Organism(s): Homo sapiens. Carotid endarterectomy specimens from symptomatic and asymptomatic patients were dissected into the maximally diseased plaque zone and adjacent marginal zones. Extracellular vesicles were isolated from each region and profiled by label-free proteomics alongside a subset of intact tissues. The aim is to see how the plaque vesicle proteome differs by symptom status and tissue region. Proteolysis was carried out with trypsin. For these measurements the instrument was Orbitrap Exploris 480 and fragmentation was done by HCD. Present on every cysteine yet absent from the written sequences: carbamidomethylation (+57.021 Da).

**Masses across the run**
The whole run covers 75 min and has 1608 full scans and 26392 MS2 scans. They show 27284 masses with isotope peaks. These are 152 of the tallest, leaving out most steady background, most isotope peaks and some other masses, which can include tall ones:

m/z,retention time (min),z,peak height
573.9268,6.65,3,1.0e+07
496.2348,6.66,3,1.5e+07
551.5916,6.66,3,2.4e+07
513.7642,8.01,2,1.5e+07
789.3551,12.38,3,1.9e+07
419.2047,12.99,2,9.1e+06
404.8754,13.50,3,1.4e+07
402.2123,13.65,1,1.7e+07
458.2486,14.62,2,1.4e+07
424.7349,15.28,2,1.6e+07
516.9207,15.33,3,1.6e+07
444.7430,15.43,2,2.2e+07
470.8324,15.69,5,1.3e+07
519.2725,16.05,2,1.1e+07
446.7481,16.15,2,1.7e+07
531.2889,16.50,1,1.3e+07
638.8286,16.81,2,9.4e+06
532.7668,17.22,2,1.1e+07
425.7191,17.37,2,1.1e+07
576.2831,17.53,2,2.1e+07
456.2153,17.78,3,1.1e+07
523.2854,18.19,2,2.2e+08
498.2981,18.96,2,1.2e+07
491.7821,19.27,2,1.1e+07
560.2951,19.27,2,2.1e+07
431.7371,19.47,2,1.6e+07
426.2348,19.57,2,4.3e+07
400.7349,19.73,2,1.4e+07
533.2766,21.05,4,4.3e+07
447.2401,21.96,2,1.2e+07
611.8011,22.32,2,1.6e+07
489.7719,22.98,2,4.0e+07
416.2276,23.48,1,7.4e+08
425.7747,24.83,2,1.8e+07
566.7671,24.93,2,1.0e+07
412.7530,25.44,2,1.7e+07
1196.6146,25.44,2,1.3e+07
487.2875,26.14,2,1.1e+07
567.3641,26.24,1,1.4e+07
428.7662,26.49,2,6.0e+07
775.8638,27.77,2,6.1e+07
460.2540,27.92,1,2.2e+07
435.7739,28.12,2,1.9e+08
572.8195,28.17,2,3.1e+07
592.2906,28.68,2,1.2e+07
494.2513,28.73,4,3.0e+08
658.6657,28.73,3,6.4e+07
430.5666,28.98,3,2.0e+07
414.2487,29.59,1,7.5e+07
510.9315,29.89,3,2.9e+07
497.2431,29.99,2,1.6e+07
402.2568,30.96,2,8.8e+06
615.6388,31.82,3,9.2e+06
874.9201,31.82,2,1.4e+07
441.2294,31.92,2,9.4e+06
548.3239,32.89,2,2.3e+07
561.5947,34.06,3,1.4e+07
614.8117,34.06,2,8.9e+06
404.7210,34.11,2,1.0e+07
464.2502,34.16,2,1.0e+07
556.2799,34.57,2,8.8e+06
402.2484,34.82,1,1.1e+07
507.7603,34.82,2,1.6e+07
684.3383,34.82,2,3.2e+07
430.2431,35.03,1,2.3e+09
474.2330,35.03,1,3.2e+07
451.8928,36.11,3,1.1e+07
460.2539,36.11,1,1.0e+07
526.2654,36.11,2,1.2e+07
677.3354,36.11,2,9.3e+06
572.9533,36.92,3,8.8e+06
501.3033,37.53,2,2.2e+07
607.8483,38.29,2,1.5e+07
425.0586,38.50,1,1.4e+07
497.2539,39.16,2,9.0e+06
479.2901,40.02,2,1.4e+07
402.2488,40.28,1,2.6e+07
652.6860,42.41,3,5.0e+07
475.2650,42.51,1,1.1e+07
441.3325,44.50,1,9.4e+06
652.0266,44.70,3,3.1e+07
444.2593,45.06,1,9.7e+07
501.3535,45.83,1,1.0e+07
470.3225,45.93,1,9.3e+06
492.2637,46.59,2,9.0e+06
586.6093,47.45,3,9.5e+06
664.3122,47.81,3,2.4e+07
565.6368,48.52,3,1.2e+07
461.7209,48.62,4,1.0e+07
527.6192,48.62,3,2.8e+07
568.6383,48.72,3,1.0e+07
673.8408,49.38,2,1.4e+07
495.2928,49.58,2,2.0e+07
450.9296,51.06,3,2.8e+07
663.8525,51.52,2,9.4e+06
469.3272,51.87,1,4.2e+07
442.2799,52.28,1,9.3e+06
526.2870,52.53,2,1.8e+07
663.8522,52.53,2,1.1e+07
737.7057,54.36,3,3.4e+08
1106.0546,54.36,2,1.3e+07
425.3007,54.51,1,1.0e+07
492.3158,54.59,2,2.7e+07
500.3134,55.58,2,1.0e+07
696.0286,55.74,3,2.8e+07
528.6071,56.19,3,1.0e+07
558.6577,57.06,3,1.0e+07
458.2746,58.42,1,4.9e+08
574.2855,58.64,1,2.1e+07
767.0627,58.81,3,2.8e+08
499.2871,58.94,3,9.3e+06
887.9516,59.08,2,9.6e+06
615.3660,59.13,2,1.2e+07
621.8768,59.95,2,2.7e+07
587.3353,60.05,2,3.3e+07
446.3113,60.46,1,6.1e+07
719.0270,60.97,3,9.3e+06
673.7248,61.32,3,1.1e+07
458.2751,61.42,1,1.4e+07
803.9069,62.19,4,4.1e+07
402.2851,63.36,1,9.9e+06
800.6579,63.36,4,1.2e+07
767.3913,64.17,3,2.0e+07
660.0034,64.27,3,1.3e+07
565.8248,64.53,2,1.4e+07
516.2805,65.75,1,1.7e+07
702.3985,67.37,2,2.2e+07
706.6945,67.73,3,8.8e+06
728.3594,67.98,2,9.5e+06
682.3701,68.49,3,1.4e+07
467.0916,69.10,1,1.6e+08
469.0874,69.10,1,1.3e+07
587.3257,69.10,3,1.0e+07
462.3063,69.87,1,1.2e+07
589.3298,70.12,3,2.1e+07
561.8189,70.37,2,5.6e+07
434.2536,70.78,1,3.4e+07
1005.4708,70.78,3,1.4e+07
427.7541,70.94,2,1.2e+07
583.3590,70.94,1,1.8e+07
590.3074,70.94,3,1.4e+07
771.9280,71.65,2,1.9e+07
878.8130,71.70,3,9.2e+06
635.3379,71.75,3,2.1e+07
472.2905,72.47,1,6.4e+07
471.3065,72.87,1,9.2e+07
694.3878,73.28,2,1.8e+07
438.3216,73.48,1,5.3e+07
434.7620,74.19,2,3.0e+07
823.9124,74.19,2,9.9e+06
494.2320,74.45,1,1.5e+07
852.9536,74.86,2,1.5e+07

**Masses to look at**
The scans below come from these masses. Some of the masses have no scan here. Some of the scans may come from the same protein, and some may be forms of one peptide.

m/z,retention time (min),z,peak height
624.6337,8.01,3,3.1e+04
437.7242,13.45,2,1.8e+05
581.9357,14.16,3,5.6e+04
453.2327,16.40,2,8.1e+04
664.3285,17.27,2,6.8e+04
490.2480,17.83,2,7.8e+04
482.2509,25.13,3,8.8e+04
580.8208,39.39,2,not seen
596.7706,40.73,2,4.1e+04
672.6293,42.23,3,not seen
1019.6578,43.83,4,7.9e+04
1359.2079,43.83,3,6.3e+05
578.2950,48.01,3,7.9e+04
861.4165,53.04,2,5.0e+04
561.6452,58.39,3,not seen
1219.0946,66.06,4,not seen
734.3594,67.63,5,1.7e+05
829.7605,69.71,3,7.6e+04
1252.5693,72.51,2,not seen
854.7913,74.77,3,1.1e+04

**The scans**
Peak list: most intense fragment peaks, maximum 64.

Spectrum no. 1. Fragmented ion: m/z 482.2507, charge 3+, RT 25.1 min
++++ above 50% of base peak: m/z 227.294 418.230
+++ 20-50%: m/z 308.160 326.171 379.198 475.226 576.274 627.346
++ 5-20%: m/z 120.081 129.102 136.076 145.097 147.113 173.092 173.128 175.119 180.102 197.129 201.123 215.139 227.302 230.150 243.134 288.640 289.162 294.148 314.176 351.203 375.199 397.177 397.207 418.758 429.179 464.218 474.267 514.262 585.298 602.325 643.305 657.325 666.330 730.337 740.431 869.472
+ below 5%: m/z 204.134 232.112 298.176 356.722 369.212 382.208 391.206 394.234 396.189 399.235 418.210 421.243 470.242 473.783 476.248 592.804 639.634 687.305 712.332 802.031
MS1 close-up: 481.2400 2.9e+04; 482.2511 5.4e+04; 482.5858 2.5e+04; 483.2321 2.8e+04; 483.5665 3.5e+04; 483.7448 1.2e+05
Leading candidate: IERIDLETGENR
Estimated probability: 0.99
Other contenders: n/a
Fragment ions:
175.119  y1
215.139  a2
243.134  b2
288.640  y5++
289.162  y2
314.176  b5++
382.208  b3-NH3
399.235  b3
475.226  y4
476.248  parent-H2O+++
514.262  int. ERID
576.274  y5
592.804  y10-H2O++
627.346  b5
657.325  y11-H2O++
666.330  y11++
687.305  y6-H2O
740.431  b6
869.472  b7

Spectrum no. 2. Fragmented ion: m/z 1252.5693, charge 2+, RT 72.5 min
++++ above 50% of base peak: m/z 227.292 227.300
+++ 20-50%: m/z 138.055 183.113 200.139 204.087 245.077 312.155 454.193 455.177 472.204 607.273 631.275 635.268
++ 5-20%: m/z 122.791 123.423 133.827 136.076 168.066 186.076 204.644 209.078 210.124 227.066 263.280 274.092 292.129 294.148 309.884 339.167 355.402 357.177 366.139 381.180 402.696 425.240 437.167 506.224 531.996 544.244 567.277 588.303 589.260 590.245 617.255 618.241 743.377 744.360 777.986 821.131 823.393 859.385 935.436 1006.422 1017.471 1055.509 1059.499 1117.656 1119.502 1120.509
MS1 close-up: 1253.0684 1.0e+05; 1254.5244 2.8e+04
Leading candidate: QVEDYPVDIYYLM[Oxidation]DLSYSM[Oxidation]K
Estimated probability: 0.99
Other contenders: n/a
Fragment ions:
136.076  Y immonium
200.139  a2
210.124  b2-H2O
294.148  y2
312.155  int. PVD
339.167  b3-H2O
357.177  b3
381.180  y3
425.240  int. PVDI
454.193  b4-H2O
455.177  b4-NH3
472.204  b4
544.244  y4
567.277  y5-CH4SO
588.303  int. PVDIY
607.273  a5
617.255  b5-H2O
618.241  b5-NH3
631.275  y5
635.268  b5
744.360  y6
859.385  y7
935.436  y15++
1006.422  y8
1055.509  y9-CH4SO
1059.499  b9
1119.502  y9
1120.509  y9 M+1

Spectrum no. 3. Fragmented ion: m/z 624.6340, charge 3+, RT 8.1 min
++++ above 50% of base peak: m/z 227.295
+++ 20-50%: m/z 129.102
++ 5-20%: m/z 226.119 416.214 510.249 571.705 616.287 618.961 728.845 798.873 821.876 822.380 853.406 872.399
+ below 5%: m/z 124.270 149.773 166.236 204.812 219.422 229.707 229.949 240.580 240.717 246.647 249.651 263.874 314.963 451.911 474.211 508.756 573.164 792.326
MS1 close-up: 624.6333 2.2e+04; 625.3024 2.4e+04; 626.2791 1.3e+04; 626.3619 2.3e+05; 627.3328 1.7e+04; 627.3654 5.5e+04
Leading candidate: KTDAPQPDVKEEEEEK
Estimated probability: 0.90
Other contenders: n/a
Fragment ions:
129.102  y1-H2O
416.214  b4
510.249  y8++
616.287  y10++
618.961  parent-NH3+++
728.845  y12++
792.326  y6
798.873  b14++
821.876  y14++
822.380  y14++ M+1
853.406  b8
872.399  y15++

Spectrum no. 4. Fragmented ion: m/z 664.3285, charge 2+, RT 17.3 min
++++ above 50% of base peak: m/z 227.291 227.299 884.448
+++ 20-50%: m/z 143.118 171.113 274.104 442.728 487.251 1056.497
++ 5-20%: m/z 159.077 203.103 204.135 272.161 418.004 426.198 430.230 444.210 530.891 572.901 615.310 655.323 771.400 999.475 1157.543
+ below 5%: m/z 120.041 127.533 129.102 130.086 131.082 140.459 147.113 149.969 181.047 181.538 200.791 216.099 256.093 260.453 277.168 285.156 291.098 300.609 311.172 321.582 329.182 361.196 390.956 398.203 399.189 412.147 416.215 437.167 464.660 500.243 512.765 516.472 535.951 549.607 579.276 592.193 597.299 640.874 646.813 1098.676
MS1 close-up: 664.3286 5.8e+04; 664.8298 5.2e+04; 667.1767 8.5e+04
Leading candidate: GLTGSPGSPGPDGKT
Estimated probability: 0.60
Other contenders: n/a
Fragment ions:
143.118  a2
171.113  b2
272.161  b3
311.172  b4-H2O
329.182  b4
398.203  b5-H2O
399.189  y9-H2O++
416.215  b5
500.243  y11++
579.276  y13++
655.323  parent-H2O++
999.475  y11
1056.497  y12
1157.543  y13

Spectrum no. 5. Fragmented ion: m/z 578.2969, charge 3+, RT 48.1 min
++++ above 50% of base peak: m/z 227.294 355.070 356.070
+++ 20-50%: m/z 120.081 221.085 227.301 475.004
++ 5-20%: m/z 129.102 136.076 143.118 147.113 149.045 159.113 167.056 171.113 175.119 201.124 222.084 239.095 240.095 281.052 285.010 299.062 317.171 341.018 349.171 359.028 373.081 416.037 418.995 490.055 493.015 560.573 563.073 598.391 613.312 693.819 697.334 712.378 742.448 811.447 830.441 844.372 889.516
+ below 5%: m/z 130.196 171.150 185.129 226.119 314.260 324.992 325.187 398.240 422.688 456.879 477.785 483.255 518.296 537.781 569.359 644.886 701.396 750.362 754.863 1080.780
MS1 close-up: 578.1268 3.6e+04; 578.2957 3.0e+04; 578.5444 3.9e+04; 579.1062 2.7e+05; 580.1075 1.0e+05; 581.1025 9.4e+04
Leading candidate: AIHDLM[Oxidation]M[Oxidation]FSGPQILK
Estimated probability: 0.90
Other contenders: n/a
Fragment ions:
120.081  F immonium
129.102  y1-H2O
147.113  y1
185.129  b2
349.171  b6++
422.688  b7++
598.391  y5
697.334  b6
742.448  y7
844.372  b7
889.516  y8

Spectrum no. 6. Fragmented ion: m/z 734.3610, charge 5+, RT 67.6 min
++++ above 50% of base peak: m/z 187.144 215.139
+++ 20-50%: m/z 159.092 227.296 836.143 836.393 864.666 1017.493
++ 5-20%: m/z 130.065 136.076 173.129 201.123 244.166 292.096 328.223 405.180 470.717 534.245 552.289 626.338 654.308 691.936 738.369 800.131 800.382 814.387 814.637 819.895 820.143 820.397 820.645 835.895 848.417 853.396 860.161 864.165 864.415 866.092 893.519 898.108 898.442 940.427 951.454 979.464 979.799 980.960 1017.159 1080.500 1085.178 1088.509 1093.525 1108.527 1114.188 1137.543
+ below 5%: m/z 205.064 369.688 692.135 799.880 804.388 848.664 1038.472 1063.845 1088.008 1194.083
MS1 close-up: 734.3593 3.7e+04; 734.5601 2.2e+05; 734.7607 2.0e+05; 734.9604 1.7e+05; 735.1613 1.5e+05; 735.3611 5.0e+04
Leading candidate: TLISGM[Oxidation]IDEPHAIVVDPLRGTM[Oxidation]YWSDWGNHPK
Estimated probability: 0.99
Other contenders: n/a
Fragment ions:
136.076  Y immonium
159.092  W immonium
173.129  int. IS-CO
187.144  a2
201.123  int. IS
205.064  int. GM[Oxidation]
215.139  b2
244.166  y2
292.096  int. SGM[Oxidation]
328.223  b3
369.688  y6++
405.180  int. ISGM[Oxidation]
470.717  y8++
552.289  y5
654.308  y16+++
738.369  y6
853.396  y7
898.108  y23+++
898.442  y23+++ M+1
940.427  y8
979.464  y25+++
979.799  y25+++ M+1
980.960  y16++
1017.159  y26+++
1017.493  y26+++ M+1
1038.472  y17++
1085.178  y28+++
1088.008  y18++
1088.509  y18++ M+1
1114.188  y29+++
1137.543  y19++
1194.083  y20++

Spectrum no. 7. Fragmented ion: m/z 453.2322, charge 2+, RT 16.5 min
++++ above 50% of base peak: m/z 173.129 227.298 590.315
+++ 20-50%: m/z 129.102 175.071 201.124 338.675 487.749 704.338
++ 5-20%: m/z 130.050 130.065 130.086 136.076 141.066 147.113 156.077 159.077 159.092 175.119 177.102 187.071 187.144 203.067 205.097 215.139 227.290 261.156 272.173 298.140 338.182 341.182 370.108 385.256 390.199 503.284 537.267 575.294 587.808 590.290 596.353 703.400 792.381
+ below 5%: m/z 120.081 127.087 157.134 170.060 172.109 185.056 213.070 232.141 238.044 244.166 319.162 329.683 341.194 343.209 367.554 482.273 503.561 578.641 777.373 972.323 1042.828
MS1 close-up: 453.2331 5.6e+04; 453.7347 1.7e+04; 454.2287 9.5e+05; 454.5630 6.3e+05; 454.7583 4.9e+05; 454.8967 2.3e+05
Leading candidate: DSISIENK
Estimated probability: 0.99
Other contenders: n/a
Fragment ions:
129.102  y1-H2O
130.086  y1-NH3
147.113  y1
175.071  a2
185.056  b2-H2O
203.067  b2
261.156  y2
298.140  b3-H2O
390.199  y3
503.284  y4
590.315  y5
703.400  y6

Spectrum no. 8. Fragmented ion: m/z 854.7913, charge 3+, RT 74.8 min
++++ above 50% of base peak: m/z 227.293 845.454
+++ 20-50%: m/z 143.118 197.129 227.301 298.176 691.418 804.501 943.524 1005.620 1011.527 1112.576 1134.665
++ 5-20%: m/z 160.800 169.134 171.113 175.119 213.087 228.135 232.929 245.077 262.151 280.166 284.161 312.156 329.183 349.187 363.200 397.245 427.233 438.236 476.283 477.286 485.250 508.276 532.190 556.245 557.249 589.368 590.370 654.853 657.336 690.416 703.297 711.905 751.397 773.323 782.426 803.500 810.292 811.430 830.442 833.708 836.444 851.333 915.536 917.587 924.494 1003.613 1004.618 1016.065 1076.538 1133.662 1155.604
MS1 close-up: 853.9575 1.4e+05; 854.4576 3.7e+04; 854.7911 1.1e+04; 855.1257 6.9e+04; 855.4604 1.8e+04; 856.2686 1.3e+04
Leading candidate: SPVLTFAGGLPDVPVTSAPVTAFYR
Estimated probability: 0.99
Other contenders: n/a
Fragment ions:
175.119  y1
228.135  int. GGL
280.166  int. PVT-H2O
284.161  b3
298.176  int. PVT
312.156  int. PDV
397.245  b4
427.233  y7++
485.250  y3
508.276  int. PDVPV
654.853  y12++
657.336  y5
830.442  b9
915.536  a10
924.494  y8
943.524  b10
1011.527  y9
1112.576  y10
1155.604  b12

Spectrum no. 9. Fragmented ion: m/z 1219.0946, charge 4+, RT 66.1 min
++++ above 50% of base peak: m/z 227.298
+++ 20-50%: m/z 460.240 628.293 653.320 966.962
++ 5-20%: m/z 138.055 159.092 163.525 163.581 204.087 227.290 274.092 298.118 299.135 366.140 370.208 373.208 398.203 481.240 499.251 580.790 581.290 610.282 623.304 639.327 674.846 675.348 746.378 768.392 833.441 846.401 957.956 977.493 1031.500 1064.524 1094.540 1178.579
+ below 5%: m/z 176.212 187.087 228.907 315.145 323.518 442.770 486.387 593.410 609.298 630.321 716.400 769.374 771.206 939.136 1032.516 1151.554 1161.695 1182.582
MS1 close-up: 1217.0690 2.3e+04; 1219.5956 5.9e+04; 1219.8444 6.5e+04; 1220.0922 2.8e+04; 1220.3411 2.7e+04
Leading candidate: unidentified

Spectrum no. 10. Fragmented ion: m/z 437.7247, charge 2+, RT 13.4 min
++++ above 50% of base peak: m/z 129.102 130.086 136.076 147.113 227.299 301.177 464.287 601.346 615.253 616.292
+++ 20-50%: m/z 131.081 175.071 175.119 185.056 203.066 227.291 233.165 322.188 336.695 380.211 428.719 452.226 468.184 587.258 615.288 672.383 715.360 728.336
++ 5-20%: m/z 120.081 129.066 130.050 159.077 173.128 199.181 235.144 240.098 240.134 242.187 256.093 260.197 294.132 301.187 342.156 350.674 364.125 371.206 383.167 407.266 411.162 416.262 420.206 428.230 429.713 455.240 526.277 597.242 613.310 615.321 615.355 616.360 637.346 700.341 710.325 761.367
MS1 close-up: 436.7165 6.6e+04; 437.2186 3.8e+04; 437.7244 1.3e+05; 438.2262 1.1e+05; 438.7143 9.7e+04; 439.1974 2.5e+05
Leading candidate: DSAHGFLK
Estimated probability: 0.99
Other contenders: n/a
Fragment ions:
120.081  F immonium
129.102  y1-H2O
130.086  y1-NH3
131.081  int. SA-CO
147.113  y1
159.077  int. SA
175.071  a2
185.056  b2-H2O
203.066  b2
242.187  y2-H2O
256.093  b3-H2O
260.197  y2
301.177  y5++
336.695  y6++
342.156  int. HGF
371.206  y7-H2O++
380.211  y7++
383.167  a4
407.266  y3
411.162  b4
428.719  parent-H2O++
455.240  int. HGFL
464.287  y4
468.184  b5
587.258  a6
597.242  b6-H2O
601.346  y5
615.253  b6
672.383  y6
700.341  a7
710.325  b7-H2O
728.336  b7

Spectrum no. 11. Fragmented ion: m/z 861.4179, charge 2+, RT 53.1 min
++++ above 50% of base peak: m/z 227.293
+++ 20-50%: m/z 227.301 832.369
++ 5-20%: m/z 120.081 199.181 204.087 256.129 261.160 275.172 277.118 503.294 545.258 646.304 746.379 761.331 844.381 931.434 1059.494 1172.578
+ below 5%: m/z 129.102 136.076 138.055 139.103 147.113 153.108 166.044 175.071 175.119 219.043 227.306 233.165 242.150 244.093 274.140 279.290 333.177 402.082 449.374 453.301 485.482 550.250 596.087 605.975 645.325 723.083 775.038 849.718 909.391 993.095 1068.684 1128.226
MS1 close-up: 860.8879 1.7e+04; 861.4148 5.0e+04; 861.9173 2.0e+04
Leading candidate: SSVFELQVADTPDGEK
Estimated probability: 0.99
Other contenders: n/a
Fragment ions:
120.081  F immonium
129.102  y1-H2O
147.113  y1
175.071  b2
256.129  b3-H2O
274.140  b3
333.177  y3
545.258  y5
550.250  b5
645.325  b6-H2O
646.304  y6
761.331  y7
832.369  y8
931.434  y9
1059.494  y10
1172.578  y11

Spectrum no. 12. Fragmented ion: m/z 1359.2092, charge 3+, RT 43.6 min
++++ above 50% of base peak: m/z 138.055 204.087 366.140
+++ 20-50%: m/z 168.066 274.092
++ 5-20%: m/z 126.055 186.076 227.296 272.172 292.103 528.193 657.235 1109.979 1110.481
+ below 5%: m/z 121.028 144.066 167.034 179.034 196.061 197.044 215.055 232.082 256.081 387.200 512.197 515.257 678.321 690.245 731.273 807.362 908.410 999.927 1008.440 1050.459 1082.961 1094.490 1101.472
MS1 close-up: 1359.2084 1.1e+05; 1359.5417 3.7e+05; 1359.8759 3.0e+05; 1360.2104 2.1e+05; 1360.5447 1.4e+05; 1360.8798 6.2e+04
Leading candidate: VAYSNDSANWTEYQDPR, carrying an N-glycan of composition HexNAc4Hex5Fuc1NeuAc1 (+2059.735 Da) at an undetermined site
Estimated probability: 0.90
Other contenders: n/a
Fragment ions:
138.055  HexNAc fragment oxonium
144.066  HexNAc fragment oxonium
168.066  HexNAc-2H2O oxonium
186.076  HexNAc-H2O oxonium
204.087  HexNAc oxonium
272.172  y2
274.092  NeuAc-H2O oxonium
292.103  NeuAc oxonium
366.140  HexHexNAc oxonium
387.200  y3
512.197  HexHexNAcFuc oxonium
515.257  y4
528.193  Hex2HexNAc oxonium
657.235  HexHexNAcNeuAc oxonium
678.321  y5
807.362  y6
908.410  y7
1008.440  Y0++
1094.490  y8
1109.979  Y1++
1110.481  Y1++ M+1

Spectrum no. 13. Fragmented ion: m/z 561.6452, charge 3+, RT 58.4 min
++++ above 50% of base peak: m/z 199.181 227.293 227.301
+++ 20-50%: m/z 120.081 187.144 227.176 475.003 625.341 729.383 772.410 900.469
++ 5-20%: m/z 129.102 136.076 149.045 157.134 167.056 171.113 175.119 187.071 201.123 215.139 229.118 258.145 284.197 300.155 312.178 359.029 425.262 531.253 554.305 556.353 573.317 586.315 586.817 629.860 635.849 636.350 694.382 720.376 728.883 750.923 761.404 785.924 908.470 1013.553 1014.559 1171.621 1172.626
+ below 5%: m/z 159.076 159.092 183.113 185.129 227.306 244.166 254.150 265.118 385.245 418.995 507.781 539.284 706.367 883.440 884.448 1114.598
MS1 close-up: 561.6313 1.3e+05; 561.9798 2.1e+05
Leading candidate: LLGEVGTLQFAELHR
Estimated probability: 0.99
Other contenders: n/a
Fragment ions:
120.081  F immonium
159.076  int. GT
171.113  int. LG
175.119  y1
187.071  int. GE
187.144  int. TL-CO
199.181  a2
201.123  int. EV-CO
215.139  int. TL
227.176  b2
229.118  int. EV
258.145  int. VGT
284.197  b3
300.155  int. LGE
312.178  y2
425.262  y3
554.305  y4
586.315  y10++
625.341  y5
635.849  y11++
728.883  y13++
772.410  y6
883.440  y7-NH3
884.448  y7-NH3 M+1
900.469  y7
1013.553  y8
1014.559  y8 M+1
1114.598  y9
1171.621  y10
1172.626  y10 M+1

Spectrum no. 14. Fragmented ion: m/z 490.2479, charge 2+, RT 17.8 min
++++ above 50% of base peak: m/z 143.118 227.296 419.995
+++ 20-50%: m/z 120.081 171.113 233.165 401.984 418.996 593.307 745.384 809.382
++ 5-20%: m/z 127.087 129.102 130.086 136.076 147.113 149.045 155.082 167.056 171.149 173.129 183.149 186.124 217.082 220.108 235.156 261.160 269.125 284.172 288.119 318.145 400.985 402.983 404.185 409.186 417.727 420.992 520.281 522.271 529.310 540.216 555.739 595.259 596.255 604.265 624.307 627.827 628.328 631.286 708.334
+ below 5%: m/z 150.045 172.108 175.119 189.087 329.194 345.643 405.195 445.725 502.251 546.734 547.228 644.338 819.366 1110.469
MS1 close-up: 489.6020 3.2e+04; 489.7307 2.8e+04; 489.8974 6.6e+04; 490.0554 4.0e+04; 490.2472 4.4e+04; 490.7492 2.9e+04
Leading candidate: AVTDAIM[Oxidation]SR
Estimated probability: 0.99
Other contenders: n/a
Fragment ions:
143.118  a2
171.113  b2
175.119  y1
288.119  int. TDA
405.195  y7++
409.186  y3
445.725  y8-H2O++
522.271  y4
529.310  y5-CH4SO
593.307  y5
644.338  y6-CH4SO
708.334  y6
745.384  y7-CH4SO
809.382  y7

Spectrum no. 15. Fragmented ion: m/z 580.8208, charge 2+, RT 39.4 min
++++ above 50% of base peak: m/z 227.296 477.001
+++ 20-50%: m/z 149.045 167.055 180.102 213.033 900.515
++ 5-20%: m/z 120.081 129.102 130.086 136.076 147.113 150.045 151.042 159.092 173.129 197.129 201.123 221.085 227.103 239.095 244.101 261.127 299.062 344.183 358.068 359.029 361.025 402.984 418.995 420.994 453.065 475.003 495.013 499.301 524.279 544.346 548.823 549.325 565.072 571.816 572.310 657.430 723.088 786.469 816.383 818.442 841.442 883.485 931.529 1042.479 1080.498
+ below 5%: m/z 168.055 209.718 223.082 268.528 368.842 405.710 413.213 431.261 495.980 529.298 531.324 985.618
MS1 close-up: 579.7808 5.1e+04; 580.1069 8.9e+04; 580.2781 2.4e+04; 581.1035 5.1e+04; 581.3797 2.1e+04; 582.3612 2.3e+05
Leading candidate: LM[Oxidation]NEILNGIK
Estimated probability: 0.99
Other contenders: n/a
Fragment ions:
129.102  y1-H2O
130.086  y1-NH3
147.113  y1
197.129  b2-CH4SO
261.127  b2
431.261  y4
524.279  y9++
544.346  y5
548.823  parent-CH4SO++
549.325  parent-CH4SO++ M+1
571.816  parent-H2O++
572.310  parent-NH3++
657.430  y6
786.469  y7
883.485  y8-NH3
900.515  y8

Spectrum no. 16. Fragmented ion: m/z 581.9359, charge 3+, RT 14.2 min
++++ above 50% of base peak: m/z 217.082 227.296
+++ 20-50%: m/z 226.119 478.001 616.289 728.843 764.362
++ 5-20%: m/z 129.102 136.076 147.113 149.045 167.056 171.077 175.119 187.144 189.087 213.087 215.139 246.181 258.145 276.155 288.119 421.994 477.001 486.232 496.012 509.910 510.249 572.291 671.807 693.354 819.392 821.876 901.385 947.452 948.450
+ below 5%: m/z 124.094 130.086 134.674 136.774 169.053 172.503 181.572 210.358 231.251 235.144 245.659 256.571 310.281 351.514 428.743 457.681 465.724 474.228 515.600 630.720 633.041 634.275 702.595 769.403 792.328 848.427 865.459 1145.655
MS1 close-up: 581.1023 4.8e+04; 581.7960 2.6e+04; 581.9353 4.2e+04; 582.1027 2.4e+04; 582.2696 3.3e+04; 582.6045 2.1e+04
Relative to scan 3, the neutral mass is about 128.09 Da lighter. The peaks in common include that scan's y6, y8++, y10++, y12++ and y14++. Moved by the same mass: that scan's b4 to 288.119 (b3 here).
Leading candidate: TDAPQPDVKEEEEEK
Estimated probability: 0.99
Other contenders: n/a
Fragment ions:
129.102  y1-H2O
130.086  y1-NH3
147.113  y1
189.087  a2
217.082  b2
258.145  y2-H2O
276.155  y2
288.119  b3
486.232  y12+++
509.910  y13+++
510.249  y8++
616.289  y10++
671.807  y11-NH3++
728.843  y12++
764.362  y13++
792.328  y6
821.876  y14++

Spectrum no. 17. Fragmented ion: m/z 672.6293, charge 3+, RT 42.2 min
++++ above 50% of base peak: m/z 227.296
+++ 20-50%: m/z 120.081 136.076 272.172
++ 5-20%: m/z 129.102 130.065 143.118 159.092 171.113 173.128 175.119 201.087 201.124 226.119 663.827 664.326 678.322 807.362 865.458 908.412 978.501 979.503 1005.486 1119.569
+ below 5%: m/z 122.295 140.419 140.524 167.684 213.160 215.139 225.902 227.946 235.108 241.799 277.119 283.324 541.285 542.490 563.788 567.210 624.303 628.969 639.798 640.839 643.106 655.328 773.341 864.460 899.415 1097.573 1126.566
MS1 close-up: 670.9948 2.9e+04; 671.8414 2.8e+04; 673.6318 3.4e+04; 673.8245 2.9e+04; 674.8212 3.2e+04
Leading candidate: VAYSNDSANWTEYQDPR
Estimated probability: 0.90
Other contenders: n/a
Fragment ions:
136.076  Y immonium
143.118  a2
159.092  W immonium
171.113  b2
175.119  y1
272.172  y2
678.322  y5
807.362  y6
908.412  y7

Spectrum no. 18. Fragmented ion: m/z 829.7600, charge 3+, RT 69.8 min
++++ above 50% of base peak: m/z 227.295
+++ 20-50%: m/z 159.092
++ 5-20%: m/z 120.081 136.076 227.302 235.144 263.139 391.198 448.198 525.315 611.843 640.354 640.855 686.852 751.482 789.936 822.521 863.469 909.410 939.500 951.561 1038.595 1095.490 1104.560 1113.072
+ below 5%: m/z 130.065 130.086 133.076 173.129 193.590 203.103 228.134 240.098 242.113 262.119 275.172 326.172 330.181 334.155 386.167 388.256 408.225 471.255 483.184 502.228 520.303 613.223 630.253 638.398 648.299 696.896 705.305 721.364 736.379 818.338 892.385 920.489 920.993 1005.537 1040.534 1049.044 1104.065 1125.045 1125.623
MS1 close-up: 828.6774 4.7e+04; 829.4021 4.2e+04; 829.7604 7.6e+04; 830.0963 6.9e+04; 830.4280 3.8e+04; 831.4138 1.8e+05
Leading candidate: YVQQENFWIGPSSEALIHLGAK
Estimated probability: 0.99
Other contenders: n/a
Fragment ions:
120.081  F immonium
130.086  y1-NH3
136.076  Y immonium
159.092  W immonium
228.134  int. VQ
235.144  a2
242.113  int. GPS
262.119  int. NF
263.139  b2
275.172  y3
334.155  int. FW
386.167  int. QQE
388.256  y4
391.198  b3
448.198  int. NFW
502.228  b4-NH3
525.315  y5
611.843  y12++
638.398  y6
640.354  y13++
640.855  y13++ M+1
648.299  b5
696.896  y14++
751.482  y7
789.936  y15++
822.521  y8
863.469  y16++
892.385  b7-NH3
909.410  b7
920.489  y17++
920.993  y17++ M+1
951.561  y9
1038.595  y10
1040.534  y19-NH3++
1049.044  y19++
1095.490  b8
1104.065  y20-H2O++
1104.560  y20-NH3++
1113.072  y20++
1125.623  y11

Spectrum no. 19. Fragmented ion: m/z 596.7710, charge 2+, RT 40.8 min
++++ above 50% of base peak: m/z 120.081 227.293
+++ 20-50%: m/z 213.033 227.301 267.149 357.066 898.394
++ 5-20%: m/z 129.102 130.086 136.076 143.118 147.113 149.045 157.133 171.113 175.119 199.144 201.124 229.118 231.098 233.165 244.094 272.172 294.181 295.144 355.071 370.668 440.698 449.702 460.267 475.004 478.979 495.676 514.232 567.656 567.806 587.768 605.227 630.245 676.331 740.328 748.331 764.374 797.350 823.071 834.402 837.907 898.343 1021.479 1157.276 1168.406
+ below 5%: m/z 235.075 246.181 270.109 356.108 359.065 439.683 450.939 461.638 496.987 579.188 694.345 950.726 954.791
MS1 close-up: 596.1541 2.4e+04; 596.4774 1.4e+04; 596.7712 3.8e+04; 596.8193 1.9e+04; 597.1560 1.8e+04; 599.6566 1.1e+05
Leading candidate: FFTGPM[Oxidation]SDFK
Estimated probability: 0.99
Other contenders: n/a
Fragment ions:
120.081  F immonium
129.102  y1-H2O
130.086  y1-NH3
147.113  y1
267.149  a2
294.181  y2
295.144  b2
370.668  y6++
440.698  y8-H2O++
449.702  y8++
514.232  y9-H2O++
587.768  parent-H2O++
676.331  y6-CH4SO
740.328  y6
797.350  y7
834.402  y8-CH4SO
898.394  y8

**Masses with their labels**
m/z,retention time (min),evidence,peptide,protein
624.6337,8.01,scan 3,KTDAPQPDVKEEEEEK,CANX
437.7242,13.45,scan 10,DSAHGFLK,TF
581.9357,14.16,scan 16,TDAPQPDVKEEEEEK,CANX
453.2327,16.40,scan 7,DSISIENK,FKBP9
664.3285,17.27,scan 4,GLTGSPGSPGPDGKT (uncertain),"COL1A1, if the peptide is right"
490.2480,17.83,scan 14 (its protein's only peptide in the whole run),AVTDAIM[Oxidation]SR,SYVN1 (rests on one peptide)
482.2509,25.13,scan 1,IERIDLETGENR,LRP1
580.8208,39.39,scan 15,LM[Oxidation]NEILNGIK,ABCC1
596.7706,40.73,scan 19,FFTGPM[Oxidation]SDFK,ANKH
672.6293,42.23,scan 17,VAYSNDSANWTEYQDPR,MFGE8
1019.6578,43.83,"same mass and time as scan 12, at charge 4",VAYSNDSANWTEYQDPR with an N-glycan of composition HexNAc4Hex5Fuc1NeuAc1 (+2059.735 Da) (unlocalised),MFGE8
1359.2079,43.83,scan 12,"VAYSNDSANWTEYQDPR plus an N-glycan of composition HexNAc4Hex5Fuc1NeuAc1 (+2059.735 Da), site not determined",MFGE8
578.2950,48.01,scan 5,AIHDLM[Oxidation]M[Oxidation]FSGPQILK,ABCC1
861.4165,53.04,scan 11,SSVFELQVADTPDGEK,PCDH7
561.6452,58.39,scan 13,LLGEVGTLQFAELHR,PDGFRB
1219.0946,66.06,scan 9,unknown,-
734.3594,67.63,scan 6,TLISGM[Oxidation]IDEPHAIVVDPLRGTM[Oxidation]YWSDWGNHPK,LRP1
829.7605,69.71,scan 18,YVQQENFWIGPSSEALIHLGAK,RHBDF1
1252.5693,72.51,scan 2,QVEDYPVDIYYLM[Oxidation]DLSYSM[Oxidation]K,ITGB3
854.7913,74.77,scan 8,SPVLTFAGGLPDVPVTSAPVTAFYR,GAS6

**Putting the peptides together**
- Scans 1 and 6: 2 peptides of Prolow-density lipoprotein receptor-related protein 1 (LRP1, Q07954). These scans cover residues 2076-2087 and 3994-4025 of its 4544 residues.
- Scans 3 and 16: 2 peptides of Calnexin (CANX, P27824). These scans cover residues 516-531 of its 592 residues.
- Scans 5 and 15: 2 peptides of Multidrug resistance-associated protein 1 (ABCC1, P33527). These scans cover residues 333-347 and 504-513 of its 1531 residues.